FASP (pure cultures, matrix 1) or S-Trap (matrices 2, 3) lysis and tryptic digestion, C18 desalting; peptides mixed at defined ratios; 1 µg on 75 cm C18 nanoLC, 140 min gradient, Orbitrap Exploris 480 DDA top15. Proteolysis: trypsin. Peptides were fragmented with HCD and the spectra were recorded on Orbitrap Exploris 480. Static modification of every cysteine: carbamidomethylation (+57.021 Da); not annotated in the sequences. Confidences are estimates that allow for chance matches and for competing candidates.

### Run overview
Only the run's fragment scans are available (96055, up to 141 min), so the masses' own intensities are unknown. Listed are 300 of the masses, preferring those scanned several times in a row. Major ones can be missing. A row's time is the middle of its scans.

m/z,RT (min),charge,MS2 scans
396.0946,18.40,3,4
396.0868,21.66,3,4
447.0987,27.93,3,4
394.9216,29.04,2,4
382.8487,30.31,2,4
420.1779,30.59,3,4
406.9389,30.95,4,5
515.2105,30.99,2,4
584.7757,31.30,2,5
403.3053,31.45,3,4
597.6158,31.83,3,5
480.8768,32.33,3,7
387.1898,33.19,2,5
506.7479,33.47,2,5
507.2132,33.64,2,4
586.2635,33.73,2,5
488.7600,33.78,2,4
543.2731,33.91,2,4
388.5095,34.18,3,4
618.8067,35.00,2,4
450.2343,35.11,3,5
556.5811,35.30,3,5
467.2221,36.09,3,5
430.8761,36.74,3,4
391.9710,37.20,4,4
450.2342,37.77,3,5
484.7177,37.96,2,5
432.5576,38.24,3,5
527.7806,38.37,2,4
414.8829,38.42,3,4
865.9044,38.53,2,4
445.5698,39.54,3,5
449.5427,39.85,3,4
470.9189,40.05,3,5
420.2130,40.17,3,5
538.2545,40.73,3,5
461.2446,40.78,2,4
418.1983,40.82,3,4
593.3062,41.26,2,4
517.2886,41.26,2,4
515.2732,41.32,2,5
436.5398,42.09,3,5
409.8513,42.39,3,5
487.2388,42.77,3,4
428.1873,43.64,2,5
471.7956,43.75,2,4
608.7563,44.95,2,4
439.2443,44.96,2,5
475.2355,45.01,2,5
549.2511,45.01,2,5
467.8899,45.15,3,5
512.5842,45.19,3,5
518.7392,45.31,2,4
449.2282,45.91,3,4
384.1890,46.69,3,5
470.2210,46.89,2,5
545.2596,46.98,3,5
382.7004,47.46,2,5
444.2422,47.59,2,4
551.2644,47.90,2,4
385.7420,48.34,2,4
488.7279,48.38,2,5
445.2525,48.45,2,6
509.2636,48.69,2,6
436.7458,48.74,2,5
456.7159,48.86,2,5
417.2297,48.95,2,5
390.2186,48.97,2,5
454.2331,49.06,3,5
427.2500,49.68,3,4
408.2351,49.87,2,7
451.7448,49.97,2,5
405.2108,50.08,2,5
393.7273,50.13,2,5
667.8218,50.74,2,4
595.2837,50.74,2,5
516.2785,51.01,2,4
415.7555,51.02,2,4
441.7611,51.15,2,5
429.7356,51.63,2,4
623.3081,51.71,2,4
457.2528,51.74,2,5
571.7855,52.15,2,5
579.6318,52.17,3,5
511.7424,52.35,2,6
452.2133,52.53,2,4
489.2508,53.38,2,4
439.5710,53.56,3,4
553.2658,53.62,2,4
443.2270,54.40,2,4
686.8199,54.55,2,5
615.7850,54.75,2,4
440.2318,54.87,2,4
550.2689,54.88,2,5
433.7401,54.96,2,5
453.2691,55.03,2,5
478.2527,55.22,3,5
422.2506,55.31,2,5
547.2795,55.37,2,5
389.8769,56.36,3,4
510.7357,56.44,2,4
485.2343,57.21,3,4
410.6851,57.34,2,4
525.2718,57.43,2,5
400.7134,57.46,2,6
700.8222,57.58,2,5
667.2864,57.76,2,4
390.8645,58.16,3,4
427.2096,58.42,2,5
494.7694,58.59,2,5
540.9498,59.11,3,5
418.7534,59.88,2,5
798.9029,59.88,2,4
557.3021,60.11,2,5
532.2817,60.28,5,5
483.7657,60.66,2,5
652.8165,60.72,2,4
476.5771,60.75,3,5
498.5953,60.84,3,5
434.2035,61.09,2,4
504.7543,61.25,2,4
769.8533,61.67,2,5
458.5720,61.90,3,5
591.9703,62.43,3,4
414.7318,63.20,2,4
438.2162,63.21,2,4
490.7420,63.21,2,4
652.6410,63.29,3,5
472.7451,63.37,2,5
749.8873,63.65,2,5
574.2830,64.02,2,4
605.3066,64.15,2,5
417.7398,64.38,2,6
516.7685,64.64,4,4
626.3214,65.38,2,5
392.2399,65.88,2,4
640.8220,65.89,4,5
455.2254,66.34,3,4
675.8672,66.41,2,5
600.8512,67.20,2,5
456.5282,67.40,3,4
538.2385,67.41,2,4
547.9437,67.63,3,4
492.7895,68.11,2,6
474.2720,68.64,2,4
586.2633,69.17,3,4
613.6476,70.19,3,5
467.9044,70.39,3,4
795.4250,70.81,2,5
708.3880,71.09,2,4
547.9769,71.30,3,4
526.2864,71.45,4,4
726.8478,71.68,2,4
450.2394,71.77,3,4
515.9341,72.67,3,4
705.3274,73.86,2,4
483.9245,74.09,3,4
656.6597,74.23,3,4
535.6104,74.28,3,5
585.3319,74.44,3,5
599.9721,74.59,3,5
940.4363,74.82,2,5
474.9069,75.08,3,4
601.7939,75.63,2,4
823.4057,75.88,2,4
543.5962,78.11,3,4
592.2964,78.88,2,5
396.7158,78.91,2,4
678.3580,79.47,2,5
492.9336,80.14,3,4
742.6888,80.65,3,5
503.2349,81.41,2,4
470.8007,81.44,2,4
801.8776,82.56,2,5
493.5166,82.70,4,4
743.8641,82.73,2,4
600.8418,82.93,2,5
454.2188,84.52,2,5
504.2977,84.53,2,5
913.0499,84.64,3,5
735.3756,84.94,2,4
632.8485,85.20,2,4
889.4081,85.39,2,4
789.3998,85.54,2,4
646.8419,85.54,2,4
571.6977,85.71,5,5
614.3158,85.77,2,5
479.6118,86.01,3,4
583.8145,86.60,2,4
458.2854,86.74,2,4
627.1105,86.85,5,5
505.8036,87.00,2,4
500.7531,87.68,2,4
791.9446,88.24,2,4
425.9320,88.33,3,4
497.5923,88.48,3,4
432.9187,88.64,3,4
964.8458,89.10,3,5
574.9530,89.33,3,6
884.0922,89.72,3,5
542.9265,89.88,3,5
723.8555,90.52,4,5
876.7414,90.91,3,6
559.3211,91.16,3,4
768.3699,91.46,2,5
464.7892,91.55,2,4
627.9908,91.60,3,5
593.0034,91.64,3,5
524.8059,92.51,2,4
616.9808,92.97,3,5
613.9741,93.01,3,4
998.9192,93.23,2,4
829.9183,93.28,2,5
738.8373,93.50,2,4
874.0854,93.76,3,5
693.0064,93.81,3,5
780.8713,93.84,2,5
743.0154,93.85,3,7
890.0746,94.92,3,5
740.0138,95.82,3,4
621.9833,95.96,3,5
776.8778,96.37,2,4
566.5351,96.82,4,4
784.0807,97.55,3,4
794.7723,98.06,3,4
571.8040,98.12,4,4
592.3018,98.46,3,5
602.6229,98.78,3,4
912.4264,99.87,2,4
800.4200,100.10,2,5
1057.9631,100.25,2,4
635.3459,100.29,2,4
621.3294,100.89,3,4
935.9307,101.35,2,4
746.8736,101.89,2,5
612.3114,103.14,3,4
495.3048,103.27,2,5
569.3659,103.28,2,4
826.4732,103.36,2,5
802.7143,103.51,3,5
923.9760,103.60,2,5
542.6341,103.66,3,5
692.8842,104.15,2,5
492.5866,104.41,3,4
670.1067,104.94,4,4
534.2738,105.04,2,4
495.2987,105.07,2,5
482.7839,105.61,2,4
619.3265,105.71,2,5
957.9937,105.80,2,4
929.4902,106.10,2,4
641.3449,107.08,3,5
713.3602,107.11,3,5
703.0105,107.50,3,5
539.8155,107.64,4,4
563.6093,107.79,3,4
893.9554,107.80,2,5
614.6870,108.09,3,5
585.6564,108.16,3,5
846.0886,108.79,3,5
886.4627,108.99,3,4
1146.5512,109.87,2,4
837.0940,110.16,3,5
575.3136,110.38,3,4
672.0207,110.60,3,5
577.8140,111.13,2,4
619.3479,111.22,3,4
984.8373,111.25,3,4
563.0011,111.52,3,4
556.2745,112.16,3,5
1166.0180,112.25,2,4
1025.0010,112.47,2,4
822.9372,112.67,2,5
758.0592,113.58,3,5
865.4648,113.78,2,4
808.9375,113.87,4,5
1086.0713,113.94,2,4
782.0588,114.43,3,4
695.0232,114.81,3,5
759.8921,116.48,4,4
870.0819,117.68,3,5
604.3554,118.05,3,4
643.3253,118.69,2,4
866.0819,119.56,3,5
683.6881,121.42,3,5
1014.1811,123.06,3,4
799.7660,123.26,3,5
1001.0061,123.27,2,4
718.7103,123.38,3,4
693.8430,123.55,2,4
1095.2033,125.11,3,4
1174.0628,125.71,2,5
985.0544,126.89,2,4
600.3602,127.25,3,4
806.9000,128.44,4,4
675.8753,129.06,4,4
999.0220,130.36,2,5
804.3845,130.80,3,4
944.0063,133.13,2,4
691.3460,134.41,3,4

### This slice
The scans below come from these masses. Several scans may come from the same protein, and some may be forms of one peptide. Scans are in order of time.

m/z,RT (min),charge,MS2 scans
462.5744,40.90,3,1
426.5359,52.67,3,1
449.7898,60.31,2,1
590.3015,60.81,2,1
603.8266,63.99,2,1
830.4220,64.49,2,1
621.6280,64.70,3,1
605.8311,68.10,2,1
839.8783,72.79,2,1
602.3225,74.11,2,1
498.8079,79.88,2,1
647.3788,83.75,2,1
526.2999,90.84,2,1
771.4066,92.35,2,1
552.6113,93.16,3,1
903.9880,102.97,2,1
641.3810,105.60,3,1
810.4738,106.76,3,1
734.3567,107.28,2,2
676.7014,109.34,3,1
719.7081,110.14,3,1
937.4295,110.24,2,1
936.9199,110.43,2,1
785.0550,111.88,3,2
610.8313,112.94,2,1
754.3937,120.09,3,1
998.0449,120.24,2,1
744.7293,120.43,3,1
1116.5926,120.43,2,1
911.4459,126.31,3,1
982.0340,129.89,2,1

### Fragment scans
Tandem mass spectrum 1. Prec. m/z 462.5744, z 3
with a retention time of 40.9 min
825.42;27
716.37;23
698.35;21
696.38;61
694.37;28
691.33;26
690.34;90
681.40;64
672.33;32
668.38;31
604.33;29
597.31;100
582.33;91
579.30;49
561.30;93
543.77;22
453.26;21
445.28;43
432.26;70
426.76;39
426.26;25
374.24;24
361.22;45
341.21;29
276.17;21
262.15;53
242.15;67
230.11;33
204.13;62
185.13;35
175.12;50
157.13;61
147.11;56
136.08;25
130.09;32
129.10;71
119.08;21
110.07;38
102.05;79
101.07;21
Ranked matches:
1. GARPAGSVEEAVSR - almost certain
Protein: NAD-binding protein (pRL100393, Q1M7B3, Rhizobium johnstonii)
Interpreted peaks: a2 = 101.07; imm(E) = 102.05; y1 = 175.12; y2 = 262.15; y3 = 361.22; y4 = 432.26; b5 = 453.26; y5 = 561.30; b7-H2O = 579.30; b7 = 597.31; a8 = 668.38; y6-H2O = 672.33; y6 = 690.34; b8 = 696.38; b9 = 825.42
Probable co-eluting peptide: AGIVHAGIGK (2+), giving y1 = 147.11; y2 = 204.13; b3 = 242.15; y4 = 374.24; y5 = 445.28; y6 = 582.33; y7 = 681.40

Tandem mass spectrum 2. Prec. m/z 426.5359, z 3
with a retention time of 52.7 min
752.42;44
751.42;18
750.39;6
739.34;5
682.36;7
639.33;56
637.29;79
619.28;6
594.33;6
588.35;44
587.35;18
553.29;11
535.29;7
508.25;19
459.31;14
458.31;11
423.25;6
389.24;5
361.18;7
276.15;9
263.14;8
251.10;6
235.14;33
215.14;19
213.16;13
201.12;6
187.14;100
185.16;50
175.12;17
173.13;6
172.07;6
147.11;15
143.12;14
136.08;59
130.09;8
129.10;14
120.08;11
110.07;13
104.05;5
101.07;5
Ranked matches:
1. SGASHVFDCIGK - about even
Protein: MarR family transcriptional regulator (RL3196, Q1MEE3, Rhizobium johnstonii), if the peptide is right
Interpreted peaks: imm(H) = 110.07; imm(F) = 120.08; y1-H2O = 129.10; y1-NH3 = 130.09; y1 = 147.11; y6 = 739.34

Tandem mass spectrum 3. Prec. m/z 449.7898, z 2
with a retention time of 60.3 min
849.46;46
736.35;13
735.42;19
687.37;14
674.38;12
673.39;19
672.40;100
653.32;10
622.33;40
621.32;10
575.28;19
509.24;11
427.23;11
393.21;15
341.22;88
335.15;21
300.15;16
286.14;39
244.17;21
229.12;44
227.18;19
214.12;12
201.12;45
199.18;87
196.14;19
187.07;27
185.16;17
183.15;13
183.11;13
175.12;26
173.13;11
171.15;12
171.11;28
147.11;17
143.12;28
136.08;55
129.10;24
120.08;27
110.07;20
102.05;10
Ranked matches:
1. LIGAGAVAVK - more likely than not
Protein: Conserved hypothetical exported protein (pRL120422, Q1M441, Rhizobium johnstonii), if the peptide is right
Interpreted peaks: y1-H2O = 129.10; y1 = 147.11; a2 = 199.18; b2 = 227.18; y5++ = 244.17; y8 = 672.40
Probable co-eluting peptide: IDAVVNLSGHPPK (3+), giving b2 = 229.12; b3 = 300.15; y3 = 341.22; y6 = 622.33; y7 = 735.42; y8 = 849.46

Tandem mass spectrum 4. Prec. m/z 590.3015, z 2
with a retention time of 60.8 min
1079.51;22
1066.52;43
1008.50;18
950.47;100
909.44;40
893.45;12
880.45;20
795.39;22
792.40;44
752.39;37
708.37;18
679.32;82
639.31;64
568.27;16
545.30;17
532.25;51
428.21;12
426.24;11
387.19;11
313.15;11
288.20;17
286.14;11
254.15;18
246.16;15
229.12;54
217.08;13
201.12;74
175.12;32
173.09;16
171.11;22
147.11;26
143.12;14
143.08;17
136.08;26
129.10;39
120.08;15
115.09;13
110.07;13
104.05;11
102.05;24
Ranked matches:
1. IGEQIAETYR - almost certain
Protein: ATP-binding protein component of ABC transporter (pRL120772, Q1M345, Rhizobium johnstonii)
Interpreted peaks: imm(E) = 102.05; imm(Y) = 136.08; a2 = 143.12; b2 = 171.11; y1 = 175.12; b4 = 428.21; y4 = 568.27; y5 = 639.31; y6 = 752.39; y7 = 880.45; y9 = 1066.52

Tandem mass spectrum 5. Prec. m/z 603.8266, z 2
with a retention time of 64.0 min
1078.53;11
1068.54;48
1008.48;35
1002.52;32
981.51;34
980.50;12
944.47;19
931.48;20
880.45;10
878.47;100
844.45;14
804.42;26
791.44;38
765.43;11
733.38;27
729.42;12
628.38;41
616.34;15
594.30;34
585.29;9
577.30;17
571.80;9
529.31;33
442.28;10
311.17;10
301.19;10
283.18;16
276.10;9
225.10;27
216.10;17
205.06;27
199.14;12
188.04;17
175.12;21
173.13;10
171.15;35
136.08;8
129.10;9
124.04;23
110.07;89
Ranked matches:
1. AGSISYVSPVAR - almost certain
Protein: Transcription elongation factor (RL2859, Q1MFC5, Rhizobium johnstonii)
Interpreted peaks: imm(Y) = 136.08; y1 = 175.12; b3 = 216.10; b4-H2O = 311.17; y4 = 442.28; y5 = 529.31; y6 = 628.38; y7 = 791.44; y8 = 878.47
Probable co-eluting peptide: GM[Oxidation]ASDIEIQAR (2+), giving b2 = 205.06; b3 = 276.10; y5 = 616.34; y6 = 729.42; y7 = 844.45; y8 = 931.48; y9 = 1002.52

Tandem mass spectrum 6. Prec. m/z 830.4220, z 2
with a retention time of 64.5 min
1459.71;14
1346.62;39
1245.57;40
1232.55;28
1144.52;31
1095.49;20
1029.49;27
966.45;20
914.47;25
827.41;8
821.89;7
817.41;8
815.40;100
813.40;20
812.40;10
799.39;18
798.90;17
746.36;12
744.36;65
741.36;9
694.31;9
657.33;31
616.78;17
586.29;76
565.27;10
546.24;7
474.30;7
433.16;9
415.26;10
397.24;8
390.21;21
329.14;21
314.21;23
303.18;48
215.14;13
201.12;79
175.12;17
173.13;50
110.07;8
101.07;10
Ranked matches:
1. TVLTTDDVASAPADQR - highly likely
Protein: Dihydroxyacetone kinase (dhaKp12, Q1M476, Rhizobium johnstonii)
Interpreted peaks: imm(Q) = 101.07; a2 = 173.13; y1 = 175.12; b2 = 201.12; int. LT = 215.14; y2 = 303.18; b3 = 314.21; b4-H2O = 397.24; b4 = 415.26; int. TTDD = 433.16; y5 = 586.29; y6 = 657.33; y7 = 744.36; b7 = 746.36; y8 = 815.40; b8-H2O = 827.41; y9 = 914.47; y10 = 1029.49; y11 = 1144.52; y12 = 1245.57; y13 = 1346.62; y14 = 1459.71
Probable co-eluting peptide: AEQVHEFDDDSVLR (2+), giving b3 = 329.14; y4 = 474.30; b5 = 565.27; b6 = 694.31; y8 = 966.45; y9 = 1095.49; y10 = 1232.55

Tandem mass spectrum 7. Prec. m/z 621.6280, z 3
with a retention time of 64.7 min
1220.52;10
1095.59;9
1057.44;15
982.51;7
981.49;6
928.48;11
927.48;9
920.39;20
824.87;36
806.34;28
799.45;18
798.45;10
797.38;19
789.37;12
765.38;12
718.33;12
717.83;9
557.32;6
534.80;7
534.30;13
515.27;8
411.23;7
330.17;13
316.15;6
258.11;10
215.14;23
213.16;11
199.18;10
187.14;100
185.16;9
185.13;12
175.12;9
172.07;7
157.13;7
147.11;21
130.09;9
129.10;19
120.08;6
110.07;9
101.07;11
Ranked matches:
1. TIDVTIYHNPECGTSR - almost certain
Protein: Arsenate reductase (arsC2, Q1MF97, Rhizobium johnstonii)
Interpreted peaks: imm(H) = 110.07; y1 = 175.12; a2 = 187.14; b2 = 215.14; int. DVT = 316.15; b3 = 330.17; b4-H2O = 411.23; y12++ = 717.83; y12++ iso1 = 718.33; y7 = 806.34; y14++ = 824.87; y8 = 920.39; y9 = 1057.44; y10 = 1220.52

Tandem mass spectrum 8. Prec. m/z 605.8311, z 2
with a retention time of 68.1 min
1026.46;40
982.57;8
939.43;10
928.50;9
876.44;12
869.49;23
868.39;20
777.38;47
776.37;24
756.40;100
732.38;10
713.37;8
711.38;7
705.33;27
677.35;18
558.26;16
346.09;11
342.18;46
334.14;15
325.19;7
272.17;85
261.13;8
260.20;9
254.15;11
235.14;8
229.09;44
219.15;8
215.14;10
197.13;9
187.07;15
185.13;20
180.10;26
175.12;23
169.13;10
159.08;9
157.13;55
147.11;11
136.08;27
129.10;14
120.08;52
Ranked matches:
1. NNLLPVNAAER - highly likely
Protein: GntR family transcriptional regulator (pRL120149, Q1M4V6, Rhizobium johnstonii)
Interpreted peaks: y1 = 175.12; b2 = 229.09; b3 = 342.18; y7 = 756.40; y9 = 982.57
Probable co-eluting peptide: AISAYFGNDPR (2+), giving b2 = 185.13; y2 = 272.17; y5 = 558.26; y6 = 705.33; y7 = 868.39; y8 = 939.43; y9 = 1026.46

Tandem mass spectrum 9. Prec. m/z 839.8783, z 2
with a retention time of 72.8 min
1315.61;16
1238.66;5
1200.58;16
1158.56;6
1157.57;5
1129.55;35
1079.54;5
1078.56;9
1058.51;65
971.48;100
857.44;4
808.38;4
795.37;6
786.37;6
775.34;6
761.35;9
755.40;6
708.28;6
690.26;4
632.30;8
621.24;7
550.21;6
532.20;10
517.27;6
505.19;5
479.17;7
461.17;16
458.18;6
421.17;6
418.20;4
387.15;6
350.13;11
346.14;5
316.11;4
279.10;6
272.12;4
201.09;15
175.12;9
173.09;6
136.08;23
Ranked matches:
1. EAYDAASPIEDVNER - almost certain
Protein: Transcription elongation factor (RL2859, Q1MFC5, Rhizobium johnstonii)
Interpreted peaks: imm(Y) = 136.08; a2 = 173.09; y1 = 175.12; b2 = 201.09; int. YD = 279.10; b3-H2O = 346.14; int. AYD = 350.13; y3 = 418.20; int. AYDA = 421.17; int. EDVN = 458.18; b4-H2O = 461.17; b4 = 479.17; y4 = 517.27; b5-H2O = 532.20; b5 = 550.21; b6 = 621.24; y5 = 632.30; b7 = 708.28; y6 = 761.35; y8 = 971.48; y9 = 1058.51; y10 = 1129.55; y11 = 1200.58; y12 = 1315.61

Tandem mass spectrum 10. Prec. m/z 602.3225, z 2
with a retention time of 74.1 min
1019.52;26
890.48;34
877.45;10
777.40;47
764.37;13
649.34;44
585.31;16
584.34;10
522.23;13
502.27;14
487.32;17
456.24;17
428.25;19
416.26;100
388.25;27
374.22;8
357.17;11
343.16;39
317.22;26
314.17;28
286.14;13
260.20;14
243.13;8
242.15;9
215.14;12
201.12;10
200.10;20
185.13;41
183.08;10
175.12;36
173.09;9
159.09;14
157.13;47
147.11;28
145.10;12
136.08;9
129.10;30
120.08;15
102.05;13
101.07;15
Ranked matches:
1. ALELQFQQAR - highly likely
Protein: Transcription elongation factor (RL2859, Q1MFC5, Rhizobium johnstonii)
Interpreted peaks: imm(Q) = 101.07; imm(E) = 102.05; imm(F) = 120.08; a2 = 157.13; y1 = 175.12; b2 = 185.13; b3 = 314.17; y3 = 374.22; y4 = 502.27; y5 = 649.34; y6 = 777.40; y7 = 890.48; y8 = 1019.52

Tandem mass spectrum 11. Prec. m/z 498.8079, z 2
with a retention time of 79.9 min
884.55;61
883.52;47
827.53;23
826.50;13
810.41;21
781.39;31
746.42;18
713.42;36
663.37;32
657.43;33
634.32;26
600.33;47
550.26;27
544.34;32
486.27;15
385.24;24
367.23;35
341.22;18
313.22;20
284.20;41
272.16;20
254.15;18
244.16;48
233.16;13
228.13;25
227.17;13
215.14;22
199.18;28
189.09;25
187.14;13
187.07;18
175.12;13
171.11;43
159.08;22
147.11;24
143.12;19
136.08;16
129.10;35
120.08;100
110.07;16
Ranked matches:
1. IGLILQDPK - almost certain
Protein: ATP-binding protein component of ABC transporter (pRL120772, Q1M345, Rhizobium johnstonii)
Interpreted peaks: y1-H2O = 129.10; a2 = 143.12; y1 = 147.11; b2 = 171.11; y2 = 244.16; b3 = 284.20; y5 = 600.33; y6 = 713.42; y7 = 826.50; y8 = 883.52
Probable co-eluting peptide: LGGLIVVAGAK (2+), giving b3 = 228.13; b4 = 341.22; y6 = 544.34; y7 = 657.43; y9 = 827.53

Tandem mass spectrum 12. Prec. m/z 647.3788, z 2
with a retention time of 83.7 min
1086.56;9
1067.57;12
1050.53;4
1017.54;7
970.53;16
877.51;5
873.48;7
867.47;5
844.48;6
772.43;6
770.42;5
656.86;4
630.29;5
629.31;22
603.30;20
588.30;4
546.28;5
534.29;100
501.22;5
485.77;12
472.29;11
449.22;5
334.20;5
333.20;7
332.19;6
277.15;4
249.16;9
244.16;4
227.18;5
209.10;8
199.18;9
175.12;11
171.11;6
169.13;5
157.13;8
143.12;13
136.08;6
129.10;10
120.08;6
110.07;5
Ranked matches:
1. LLPPTAIVNAER - highly likely
Protein: ATP-binding protein component of ABC transporter (pRL120772, Q1M345, Rhizobium johnstonii)
Interpreted peaks: y1 = 175.12; a2 = 199.18; b2 = 227.18; y9++ = 485.77; y10++ = 534.29; y5 = 588.30; y7 = 772.43; y8 = 873.48; y9 = 970.53; y10 = 1067.57

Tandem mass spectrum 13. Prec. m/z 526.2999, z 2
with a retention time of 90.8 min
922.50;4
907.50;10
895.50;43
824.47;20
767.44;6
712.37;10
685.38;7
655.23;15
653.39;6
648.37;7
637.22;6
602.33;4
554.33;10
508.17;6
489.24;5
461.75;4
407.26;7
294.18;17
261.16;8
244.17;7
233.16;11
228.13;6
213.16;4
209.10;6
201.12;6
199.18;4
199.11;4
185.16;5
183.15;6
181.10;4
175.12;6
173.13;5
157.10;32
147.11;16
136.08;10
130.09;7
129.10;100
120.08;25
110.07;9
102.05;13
Ranked matches:
1. GVAGNVFIFK - almost certain
Protein: Dihydroxyacetone kinase (dhaKp12, Q1M476, Rhizobium johnstonii)
Interpreted peaks: imm(F) = 120.08; a2 = 129.10; y1-NH3 = 130.09; y1 = 147.11; b2 = 157.10; b3 = 228.13; int. FI-CO = 233.16; int. FI = 261.16; y2 = 294.18; y3 = 407.26; y4 = 554.33; y5 = 653.39; y6 = 767.44; y7 = 824.47; y8 = 895.50

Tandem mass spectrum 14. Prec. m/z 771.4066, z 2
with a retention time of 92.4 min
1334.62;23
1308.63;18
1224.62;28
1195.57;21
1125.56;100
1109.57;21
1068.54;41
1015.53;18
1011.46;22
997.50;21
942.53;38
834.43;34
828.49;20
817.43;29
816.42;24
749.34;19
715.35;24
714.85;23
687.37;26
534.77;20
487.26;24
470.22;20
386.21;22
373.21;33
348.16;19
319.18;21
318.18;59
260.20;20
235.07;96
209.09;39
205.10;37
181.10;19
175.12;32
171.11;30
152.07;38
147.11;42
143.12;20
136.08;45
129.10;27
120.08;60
Ranked matches:
1. GFLVGPQDAGLTPNR - almost certain
Protein: GntR family transcriptional regulator (pRL120149, Q1M4V6, Rhizobium johnstonii)
Interpreted peaks: imm(F) = 120.08; y1 = 175.12; b2 = 205.10; b3 = 318.18; y3 = 386.21; y4 = 487.26; y10++ = 534.77; y10 = 1068.54; y11 = 1125.56

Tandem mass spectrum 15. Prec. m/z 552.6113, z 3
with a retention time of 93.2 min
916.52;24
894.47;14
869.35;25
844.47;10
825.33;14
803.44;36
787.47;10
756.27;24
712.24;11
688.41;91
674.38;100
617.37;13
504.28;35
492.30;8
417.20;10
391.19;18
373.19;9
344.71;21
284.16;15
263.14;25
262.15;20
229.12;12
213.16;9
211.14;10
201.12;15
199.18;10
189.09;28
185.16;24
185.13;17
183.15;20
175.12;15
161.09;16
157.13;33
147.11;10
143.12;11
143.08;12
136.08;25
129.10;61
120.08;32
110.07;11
Ranked matches: unassigned

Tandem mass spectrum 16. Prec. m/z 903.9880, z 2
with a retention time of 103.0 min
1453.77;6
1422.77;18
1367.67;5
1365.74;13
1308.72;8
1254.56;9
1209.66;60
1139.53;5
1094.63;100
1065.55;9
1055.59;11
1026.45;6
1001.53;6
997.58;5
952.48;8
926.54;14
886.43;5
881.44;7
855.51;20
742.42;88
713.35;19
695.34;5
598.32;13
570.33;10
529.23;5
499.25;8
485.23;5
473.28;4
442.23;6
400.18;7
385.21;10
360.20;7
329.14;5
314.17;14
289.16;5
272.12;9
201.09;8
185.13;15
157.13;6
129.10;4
Ranked matches:
1. LAEAGGVDPAAIPTALAGGR - almost certain
Protein: NAD-binding protein (pRL100393, Q1M7B3, Rhizobium johnstonii)
Interpreted peaks: a2 = 157.13; b2 = 185.13; int. AE = 201.09; int. AEA = 272.12; y3 = 289.16; b3 = 314.17; int. AEAG = 329.14; y4 = 360.20; b4 = 385.21; b5 = 442.23; y5 = 473.28; b6 = 499.25; a7 = 570.33; b7 = 598.32; b8-H2O = 695.34; b8 = 713.35; y8 = 742.42; y9 = 855.51; b10 = 881.44; y10 = 926.54; b11 = 952.48; y11 = 997.58; b12 = 1065.55; y12 = 1094.63; y13 = 1209.66; y14 = 1308.72; y15 = 1365.74; y16 = 1422.77

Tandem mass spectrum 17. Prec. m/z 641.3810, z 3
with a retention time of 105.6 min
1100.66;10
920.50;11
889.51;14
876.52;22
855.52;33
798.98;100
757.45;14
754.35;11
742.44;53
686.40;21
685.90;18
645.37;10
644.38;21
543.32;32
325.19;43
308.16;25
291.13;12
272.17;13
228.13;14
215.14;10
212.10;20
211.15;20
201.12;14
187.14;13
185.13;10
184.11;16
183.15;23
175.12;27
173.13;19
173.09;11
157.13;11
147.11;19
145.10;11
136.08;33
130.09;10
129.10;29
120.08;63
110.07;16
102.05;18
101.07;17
Ranked matches:
1. NPILINRPFVITPLGTR with an M+1 precursor - about even
2. DPILINRPFVITPIGTR - less likely
3. DPILINRPFVITPLGTR - less likely
Interpreted peaks for the first candidate: imm(F) = 120.08; y1 = 175.12; int. PI-CO = 183.15; a2 = 184.11; int. IT-CO = 187.14; int. PI = 211.15; b2 = 212.10; int. IT = 215.14; int. IN = 228.13; y5++ = 272.17; b3-NH3 = 308.16; b3 = 325.19; y5 = 543.32; y6 = 644.38; y12++ = 685.90; y12++ iso1 = 686.40; y13++ = 742.44; y7 = 757.45; y14++ = 798.98; y15++ = 855.52; y10 = 1100.66

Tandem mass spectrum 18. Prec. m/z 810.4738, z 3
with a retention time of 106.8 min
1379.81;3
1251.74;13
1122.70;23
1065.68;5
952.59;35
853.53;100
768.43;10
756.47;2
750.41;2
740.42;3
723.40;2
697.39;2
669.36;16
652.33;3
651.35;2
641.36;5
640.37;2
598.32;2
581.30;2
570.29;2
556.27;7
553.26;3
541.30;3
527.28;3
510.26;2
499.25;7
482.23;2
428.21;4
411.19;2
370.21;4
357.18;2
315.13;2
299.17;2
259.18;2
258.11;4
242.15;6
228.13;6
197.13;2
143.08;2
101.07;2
Ranked matches: no confident match

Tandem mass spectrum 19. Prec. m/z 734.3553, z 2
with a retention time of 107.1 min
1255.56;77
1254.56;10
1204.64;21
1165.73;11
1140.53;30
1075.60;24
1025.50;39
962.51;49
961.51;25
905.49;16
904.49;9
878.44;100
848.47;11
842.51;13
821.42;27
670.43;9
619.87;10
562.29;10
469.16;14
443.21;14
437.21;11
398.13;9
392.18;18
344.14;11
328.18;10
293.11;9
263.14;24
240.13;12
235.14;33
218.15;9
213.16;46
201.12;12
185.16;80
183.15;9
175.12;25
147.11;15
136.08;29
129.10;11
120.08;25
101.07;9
Ranked matches:
1. VLDDTYRSEVDR - highly likely
Protein: Uncharacterized protein (GGI64_000800, A0A7Z0DV35, Rhizobium leguminosarum)
Interpreted peaks: imm(Y) = 136.08; y1 = 175.12; a2 = 185.16; b2 = 213.16; b3 = 328.18; int. LDD = 344.14; b4 = 443.21; y8 = 1025.50; y9 = 1140.53; y10 = 1255.56
Probable co-eluting peptide: VYELGGPEVLSFR (2+), giving b2 = 263.14; b3 = 392.18; b5 = 562.29; y8 = 904.49; y9 = 961.51

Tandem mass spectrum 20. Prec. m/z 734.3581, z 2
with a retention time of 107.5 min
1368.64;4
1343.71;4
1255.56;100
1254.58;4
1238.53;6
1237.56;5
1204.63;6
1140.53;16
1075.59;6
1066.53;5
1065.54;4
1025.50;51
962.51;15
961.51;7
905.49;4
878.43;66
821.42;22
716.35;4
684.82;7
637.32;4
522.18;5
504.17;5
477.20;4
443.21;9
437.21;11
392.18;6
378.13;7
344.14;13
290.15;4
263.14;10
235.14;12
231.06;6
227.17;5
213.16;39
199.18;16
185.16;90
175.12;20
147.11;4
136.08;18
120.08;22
Same precursor as scan 19 and at about the same time. Recurring here: that scan's b2, b4, y1, y8, y9 and y10.
Ranked matches:
1. VLDDTYRSEVDR - almost certain
Protein: Uncharacterized protein (GGI64_000800, A0A7Z0DV35, Rhizobium leguminosarum)
Interpreted peaks: imm(Y) = 136.08; y1 = 175.12; a2 = 185.16; b2 = 213.16; int. DD = 231.06; y2 = 290.15; int. LDD = 344.14; b4 = 443.21; y11++ = 684.82; y8 = 1025.50; y9 = 1140.53; y10-H2O = 1237.56; y10-NH3 = 1238.53; y10 = 1255.56; y11 = 1368.64

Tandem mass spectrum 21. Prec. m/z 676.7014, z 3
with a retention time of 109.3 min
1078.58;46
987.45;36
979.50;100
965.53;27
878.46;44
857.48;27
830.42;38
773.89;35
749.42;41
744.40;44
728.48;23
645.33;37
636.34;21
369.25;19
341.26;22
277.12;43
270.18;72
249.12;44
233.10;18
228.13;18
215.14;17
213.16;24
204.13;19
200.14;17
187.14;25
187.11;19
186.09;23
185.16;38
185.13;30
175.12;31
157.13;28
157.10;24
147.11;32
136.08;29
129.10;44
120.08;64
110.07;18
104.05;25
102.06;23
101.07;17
Ranked matches:
1. VGLVIGGGSGHEPTFLGFVGK - highly likely
Protein: Dihydroxyacetone kinase (dhaKp12, Q1M476, Rhizobium johnstonii)
Interpreted peaks: imm(E) = 102.06; imm(H) = 110.07; imm(F) = 120.08; a2 = 129.10; y1 = 147.11; b2 = 157.10; y2-NH3 = 187.11; y2 = 204.13; int. IGG = 228.13; b3 = 270.18; a4 = 341.26; b4 = 369.25; y16++ = 773.89; y17++ = 830.42; y9 = 965.53

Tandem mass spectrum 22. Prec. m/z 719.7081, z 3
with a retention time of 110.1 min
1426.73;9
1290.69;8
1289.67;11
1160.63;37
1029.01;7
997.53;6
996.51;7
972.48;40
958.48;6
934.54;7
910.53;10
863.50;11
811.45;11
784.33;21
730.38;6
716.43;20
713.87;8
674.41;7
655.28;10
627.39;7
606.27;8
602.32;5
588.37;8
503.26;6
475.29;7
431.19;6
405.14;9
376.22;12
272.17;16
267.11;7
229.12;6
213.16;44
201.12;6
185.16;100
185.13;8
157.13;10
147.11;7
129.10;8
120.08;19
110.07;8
Ranked matches: unidentified
Seems to contain ions of: VLSDMAIHEPEAFGALVSAAK (3+), giving y1 = 147.11; b2 = 213.16; y4 = 376.22; y5 = 475.29; y6 = 588.37; y8 = 716.43; b7 = 730.38; y9 = 863.50; y12 = 1160.63; y13 = 1289.67; y14 = 1426.73

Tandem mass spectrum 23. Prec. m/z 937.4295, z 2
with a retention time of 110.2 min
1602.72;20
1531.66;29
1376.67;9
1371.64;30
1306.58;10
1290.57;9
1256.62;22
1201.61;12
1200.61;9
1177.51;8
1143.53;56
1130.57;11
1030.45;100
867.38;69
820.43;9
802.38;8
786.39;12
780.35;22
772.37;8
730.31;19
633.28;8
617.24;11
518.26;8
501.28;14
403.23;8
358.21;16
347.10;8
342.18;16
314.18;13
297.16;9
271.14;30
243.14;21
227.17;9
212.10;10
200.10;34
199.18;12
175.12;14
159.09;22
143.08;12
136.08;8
Ranked matches:
1. AAGAACDLLYSFDDVER with an M+1 precursor - almost certain
Protein: Dihydroxyacetone kinase (dhaKp12, Q1M476, Rhizobium johnstonii)
Interpreted peaks: imm(Y) = 136.08; b2 = 143.08; y1 = 175.12; int. LL-CO = 199.18; b3 = 200.10; int. LL = 227.17; a4 = 243.14; b4 = 271.14; a5 = 314.18; b5 = 342.18; int. ACD = 347.10; y3 = 403.23; y4 = 518.26; b7 = 617.24; y5 = 633.28; b8 = 730.31; y6 = 780.35; y7 = 867.38; y8 = 1030.45; y9 = 1143.53; y10 = 1256.62; y11 = 1371.64; y12 = 1531.66; y13 = 1602.72

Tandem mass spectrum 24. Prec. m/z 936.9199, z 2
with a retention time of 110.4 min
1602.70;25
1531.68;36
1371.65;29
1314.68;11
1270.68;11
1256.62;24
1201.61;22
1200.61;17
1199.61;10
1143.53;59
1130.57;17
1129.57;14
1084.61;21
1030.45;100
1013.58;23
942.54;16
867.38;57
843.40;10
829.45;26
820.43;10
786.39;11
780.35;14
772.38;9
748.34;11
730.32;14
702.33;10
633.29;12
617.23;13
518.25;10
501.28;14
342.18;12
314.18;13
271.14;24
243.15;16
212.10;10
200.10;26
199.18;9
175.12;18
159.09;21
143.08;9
Ranked matches:
1. AAGAACDLLYSFDDVER - almost certain
Protein: Dihydroxyacetone kinase (dhaKp12, Q1M476, Rhizobium johnstonii)
Interpreted peaks: b2 = 143.08; y1 = 175.12; b3 = 200.10; a4 = 243.15; b4 = 271.14; a5 = 314.18; b5 = 342.18; y4 = 518.25; b7 = 617.23; y5 = 633.29; b8 = 730.32; y6 = 780.35; b9 = 843.40; y7 = 867.38; y8 = 1030.45; y9 = 1143.53; y10 = 1256.62; y11 = 1371.65; y12 = 1531.68; y13 = 1602.70

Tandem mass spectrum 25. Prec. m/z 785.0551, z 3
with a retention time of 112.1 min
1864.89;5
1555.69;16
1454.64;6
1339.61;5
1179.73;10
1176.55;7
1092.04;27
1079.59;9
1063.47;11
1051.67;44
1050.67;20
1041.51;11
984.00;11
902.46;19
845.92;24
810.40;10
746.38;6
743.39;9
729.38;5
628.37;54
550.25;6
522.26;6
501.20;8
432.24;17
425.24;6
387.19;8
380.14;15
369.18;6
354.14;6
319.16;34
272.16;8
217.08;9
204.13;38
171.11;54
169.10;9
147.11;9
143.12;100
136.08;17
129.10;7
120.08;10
Ranked matches: unassigned

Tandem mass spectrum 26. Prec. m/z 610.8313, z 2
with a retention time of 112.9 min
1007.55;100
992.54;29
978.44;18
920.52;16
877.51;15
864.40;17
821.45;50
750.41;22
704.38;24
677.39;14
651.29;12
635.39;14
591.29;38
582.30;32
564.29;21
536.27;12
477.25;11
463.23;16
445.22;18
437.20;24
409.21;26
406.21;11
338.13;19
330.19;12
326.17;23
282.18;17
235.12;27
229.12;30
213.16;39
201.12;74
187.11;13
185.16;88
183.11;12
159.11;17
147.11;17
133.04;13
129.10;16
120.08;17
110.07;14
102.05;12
Ranked matches:
1. DLDSLQAFALK - highly likely
Protein: NAD-binding protein (pRL100393, Q1M7B3, Rhizobium johnstonii)
Interpreted peaks: imm(F) = 120.08; y1-H2O = 129.10; y1 = 147.11; a2 = 201.12; b2 = 229.12; y6 = 677.39; y8 = 877.51; y9 = 992.54
Probable co-eluting peptide: LVSVADLIAYR (2+), giving b2 = 213.16; y5 = 635.39; y6 = 750.41; y7 = 821.45; y8 = 920.52; y9 = 1007.55

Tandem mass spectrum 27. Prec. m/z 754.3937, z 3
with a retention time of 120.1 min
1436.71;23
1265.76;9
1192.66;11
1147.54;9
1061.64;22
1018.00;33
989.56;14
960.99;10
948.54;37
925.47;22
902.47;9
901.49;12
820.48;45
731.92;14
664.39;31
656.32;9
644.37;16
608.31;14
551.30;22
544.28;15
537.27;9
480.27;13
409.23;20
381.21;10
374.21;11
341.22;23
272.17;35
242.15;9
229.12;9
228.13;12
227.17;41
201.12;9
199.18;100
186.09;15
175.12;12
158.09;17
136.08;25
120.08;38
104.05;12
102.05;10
Ranked matches:
1. LINAGADAVDEMLQGVLAAHPR - almost certain
Protein: Dihydroxyacetone kinase (dhaKp12, Q1M476, Rhizobium johnstonii)
Interpreted peaks: imm(E) = 102.05; imm(M) = 104.05; y1-NH3 = 158.09; y1 = 175.12; int. NA = 186.09; a2 = 199.18; b2 = 227.17; int. IN = 228.13; int. LQ = 242.15; y2 = 272.17; b3 = 341.22; y3 = 409.23; y4 = 480.27; y5 = 551.30; y6 = 664.39; y8 = 820.48; y18++ = 925.47; y9 = 948.54; y19++ = 960.99; y20++ = 1018.00; y10 = 1061.64; y11 = 1192.66; y13 = 1436.71

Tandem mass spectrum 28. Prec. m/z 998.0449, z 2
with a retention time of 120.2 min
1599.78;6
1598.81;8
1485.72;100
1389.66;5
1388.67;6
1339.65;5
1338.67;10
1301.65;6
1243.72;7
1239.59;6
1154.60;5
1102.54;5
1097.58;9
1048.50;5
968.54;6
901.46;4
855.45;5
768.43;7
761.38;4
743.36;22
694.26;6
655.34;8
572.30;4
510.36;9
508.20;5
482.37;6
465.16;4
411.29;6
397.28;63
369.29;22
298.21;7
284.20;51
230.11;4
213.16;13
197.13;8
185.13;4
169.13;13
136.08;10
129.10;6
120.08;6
Ranked matches:
1. IVAIIPGPSVTADYLTHVE - highly likely
Protein: GntR family transcriptional regulator (pRL120149, Q1M4V6, Rhizobium johnstonii)
Interpreted peaks: imm(Y) = 136.08; int. AI = 185.13; b2 = 213.16; b3 = 284.20; int. AII = 298.21; a4 = 369.29; b4 = 397.28; a5 = 482.37; b5 = 510.36; y14++ = 743.36; y6 = 761.38; y13 = 1388.67; y14 = 1485.72; y15 = 1598.81

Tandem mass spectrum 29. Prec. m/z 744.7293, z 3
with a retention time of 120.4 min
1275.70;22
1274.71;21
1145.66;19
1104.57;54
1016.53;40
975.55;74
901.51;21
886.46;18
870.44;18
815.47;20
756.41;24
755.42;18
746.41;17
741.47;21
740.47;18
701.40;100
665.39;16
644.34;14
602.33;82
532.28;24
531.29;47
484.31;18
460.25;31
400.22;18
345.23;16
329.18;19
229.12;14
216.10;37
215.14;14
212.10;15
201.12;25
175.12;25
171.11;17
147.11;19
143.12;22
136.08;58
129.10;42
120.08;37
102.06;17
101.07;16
Ranked matches:
1. NTLAMIQNAGIEPNVIEYLK with an M+1 precursor - highly likely
Protein: Arsenate reductase (arsC2, Q1MF97, Rhizobium johnstonii)
Interpreted peaks: imm(Q) = 101.07; imm(E) = 102.06; y1-H2O = 129.10; imm(Y) = 136.08; y1 = 147.11; b2 = 216.10; b3 = 329.18; b4 = 400.22; b6 = 644.34; y5 = 665.39; y8 = 975.55; y11 = 1274.71

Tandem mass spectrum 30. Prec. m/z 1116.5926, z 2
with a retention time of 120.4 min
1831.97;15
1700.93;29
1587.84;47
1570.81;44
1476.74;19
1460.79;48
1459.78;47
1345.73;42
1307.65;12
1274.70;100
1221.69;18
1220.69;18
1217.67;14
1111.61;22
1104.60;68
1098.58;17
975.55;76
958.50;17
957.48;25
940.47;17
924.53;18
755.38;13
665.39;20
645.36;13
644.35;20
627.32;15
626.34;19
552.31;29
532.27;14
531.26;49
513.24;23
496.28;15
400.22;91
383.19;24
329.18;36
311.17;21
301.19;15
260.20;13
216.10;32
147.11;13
Ranked matches:
1. NTLAMIQNAGIEPNVIEYLK with an M+1 precursor - almost certain
Protein: Arsenate reductase (arsC2, Q1MF97, Rhizobium johnstonii)
Interpreted peaks: y1 = 147.11; b2 = 216.10; y2 = 260.20; a3 = 301.19; b3-H2O = 311.17; b3 = 329.18; b4-NH3 = 383.19; b4 = 400.22; b5 = 531.26; y4 = 552.31; b6-H2O = 626.34; b6-NH3 = 627.32; b6 = 644.35; y5 = 665.39; b7-NH3 = 755.38; b9 = 957.48; y8 = 975.55; y9 = 1104.60; y11 = 1274.70; y12 = 1345.73; y13 = 1459.78; y13 iso1 = 1460.79; y14-NH3 = 1570.81; y14 = 1587.84; y15 = 1700.93; y16 = 1831.97

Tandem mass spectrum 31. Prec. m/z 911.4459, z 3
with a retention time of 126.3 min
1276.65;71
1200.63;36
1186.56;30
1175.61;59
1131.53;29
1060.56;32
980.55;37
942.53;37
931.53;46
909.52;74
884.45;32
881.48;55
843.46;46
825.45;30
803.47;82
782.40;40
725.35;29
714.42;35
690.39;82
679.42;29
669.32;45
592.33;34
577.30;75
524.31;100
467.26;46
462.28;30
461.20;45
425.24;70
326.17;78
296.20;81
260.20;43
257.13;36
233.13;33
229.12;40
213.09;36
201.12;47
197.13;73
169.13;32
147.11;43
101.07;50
Ranked matches:
1. GTPYAELGLDNPDLTDEQLLDAMLK - highly likely
Protein: Arsenate reductase (arsC2, Q1MF97, Rhizobium johnstonii)
Interpreted peaks: imm(Q) = 101.07; y1 = 147.11; y2 = 260.20; int. PDL = 326.17; int. PYAE = 461.20; y4 = 462.28; y5 = 577.30; y6 = 690.39; y7 = 803.47; b9-H2O = 884.45; y8 = 931.53; y9 = 1060.56; b11 = 1131.53; y10 = 1175.61; y11 = 1276.65

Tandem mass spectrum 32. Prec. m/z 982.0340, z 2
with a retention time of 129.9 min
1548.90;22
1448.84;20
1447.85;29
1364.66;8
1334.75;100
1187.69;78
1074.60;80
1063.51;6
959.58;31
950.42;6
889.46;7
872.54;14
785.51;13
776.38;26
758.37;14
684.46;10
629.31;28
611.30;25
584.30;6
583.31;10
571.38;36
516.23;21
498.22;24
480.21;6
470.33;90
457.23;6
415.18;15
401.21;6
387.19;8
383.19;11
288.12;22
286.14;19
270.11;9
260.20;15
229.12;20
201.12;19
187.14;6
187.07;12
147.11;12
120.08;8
Ranked matches:
1. DLGETLFLDSSTLTPLLK - almost certain
Protein: MarR family transcriptional regulator (RL3196, Q1MEE3, Rhizobium johnstonii)
Interpreted peaks: imm(F) = 120.08; y1 = 147.11; int. GE = 187.07; a2 = 201.12; b2 = 229.12; y2 = 260.20; int. GET-H2O = 270.11; b3 = 286.14; int. GET = 288.12; a4 = 387.19; b4 = 415.18; y4 = 470.33; b5-H2O = 498.22; b5 = 516.23; y5 = 571.38; b6-H2O = 611.30; b6 = 629.31; y6 = 684.46; b7-H2O = 758.37; b7 = 776.38; y7 = 785.51; y8 = 872.54; b8 = 889.46; y9 = 959.58; y10 = 1074.60; y11 = 1187.69; y12 = 1334.75; y13 = 1447.85; y14 = 1548.90

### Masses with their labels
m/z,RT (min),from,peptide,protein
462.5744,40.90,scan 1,GARPAGSVEEAVSR,NAD-binding protein (Q1M7B3)
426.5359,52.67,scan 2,SGASHVFDCIGK (uncertain),"MarR family transcriptional regulator (Q1MEE3), if the peptide is right"
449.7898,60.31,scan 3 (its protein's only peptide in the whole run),LIGAGAVAVK (uncertain),"Conserved hypothetical exported protein (Q1M441), if the peptide is right (rests on one peptide)"
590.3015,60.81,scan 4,IGEQIAETYR,ATP-binding protein component of ABC transporter (Q1M345)
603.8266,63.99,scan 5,AGSISYVSPVAR,Transcription elongation factor (Q1MFC5)
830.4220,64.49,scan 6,TVLTTDDVASAPADQR,dhaKp12
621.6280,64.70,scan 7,TIDVTIYHNPECGTSR,arsC2
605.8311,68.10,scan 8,NNLLPVNAAER,GntR family transcriptional regulator (Q1M4V6)
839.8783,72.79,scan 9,EAYDAASPIEDVNER,Transcription elongation factor (Q1MFC5)
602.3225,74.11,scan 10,ALELQFQQAR,Transcription elongation factor (Q1MFC5)
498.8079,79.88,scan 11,IGLILQDPK,ATP-binding protein component of ABC transporter (Q1M345)
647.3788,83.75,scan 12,LLPPTAIVNAER,ATP-binding protein component of ABC transporter (Q1M345)
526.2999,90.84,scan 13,GVAGNVFIFK,dhaKp12
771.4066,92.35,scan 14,GFLVGPQDAGLTPNR,GntR family transcriptional regulator (Q1M4V6)
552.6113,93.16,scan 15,unknown,-
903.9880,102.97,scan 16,LAEAGGVDPAAIPTALAGGR,NAD-binding protein (Q1M7B3)
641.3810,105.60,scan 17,NPILINRPFVITPLGTR with an M+1 precursor (uncertain),-
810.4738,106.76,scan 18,unknown,-
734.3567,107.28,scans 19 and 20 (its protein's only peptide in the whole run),VLDDTYRSEVDR,Uncharacterized protein (A0A7Z0DV35) (rests on one peptide)
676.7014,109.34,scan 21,VGLVIGGGSGHEPTFLGFVGK,dhaKp12
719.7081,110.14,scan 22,unknown,-
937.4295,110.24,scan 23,AAGAACDLLYSFDDVER with an M+1 precursor,dhaKp12
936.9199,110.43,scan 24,AAGAACDLLYSFDDVER,dhaKp12
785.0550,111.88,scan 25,unknown,-
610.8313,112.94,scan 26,DLDSLQAFALK,NAD-binding protein (Q1M7B3)
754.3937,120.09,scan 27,LINAGADAVDEMLQGVLAAHPR,dhaKp12
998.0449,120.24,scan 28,IVAIIPGPSVTADYLTHVE,GntR family transcriptional regulator (Q1M4V6)
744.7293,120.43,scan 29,NTLAMIQNAGIEPNVIEYLK with an M+1 precursor,arsC2
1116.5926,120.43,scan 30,NTLAMIQNAGIEPNVIEYLK with an M+1 precursor,arsC2
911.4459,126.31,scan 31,GTPYAELGLDNPDLTDEQLLDAMLK,arsC2
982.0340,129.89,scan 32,DLGETLFLDSSTLTPLLK,MarR family transcriptional regulator (Q1MEE3)

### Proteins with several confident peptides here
- Scans 1, 16 and 26: 3 peptides of NAD-binding protein (pRL100393, Q1M7B3, Rhizobium johnstonii). These scans cover residues 49-62, 197-216 and 246-256 of its 297 residues.
- Scans 4, 11 and 12: 3 peptides of ATP-binding protein component of ABC transporter (pRL120772, Q1M345, Rhizobium johnstonii). These scans cover residues 54-65, 89-97 and 106-115 of its 284 residues.
- Scans 5, 9 and 10: 3 peptides of Transcription elongation factor (RL2859, Q1MFC5, Rhizobium johnstonii). These scans cover residues 38-62 and 125-136 of its 160 residues.
- Scans 6, 13, 21, 23, 24 and 27: 5 peptides of Dihydroxyacetone kinase (dhaKp12, Q1M476, Rhizobium johnstonii). These scans cover residues 6-27, 50-70, 133-148 and 153-179 of its 334 residues.
- Scans 7, 29, 30 and 31: 3 peptides of Arsenate reductase (arsC2, Q1MF97, Rhizobium johnstonii). These scans cover residues 2-37 and 64-88 of its 142 residues.
- Scans 8, 14 and 28: 3 peptides of GntR family transcriptional regulator (pRL120149, Q1M4V6, Rhizobium johnstonii). These scans cover residues 76-90, 258-268 and 321-339 of its 339 residues.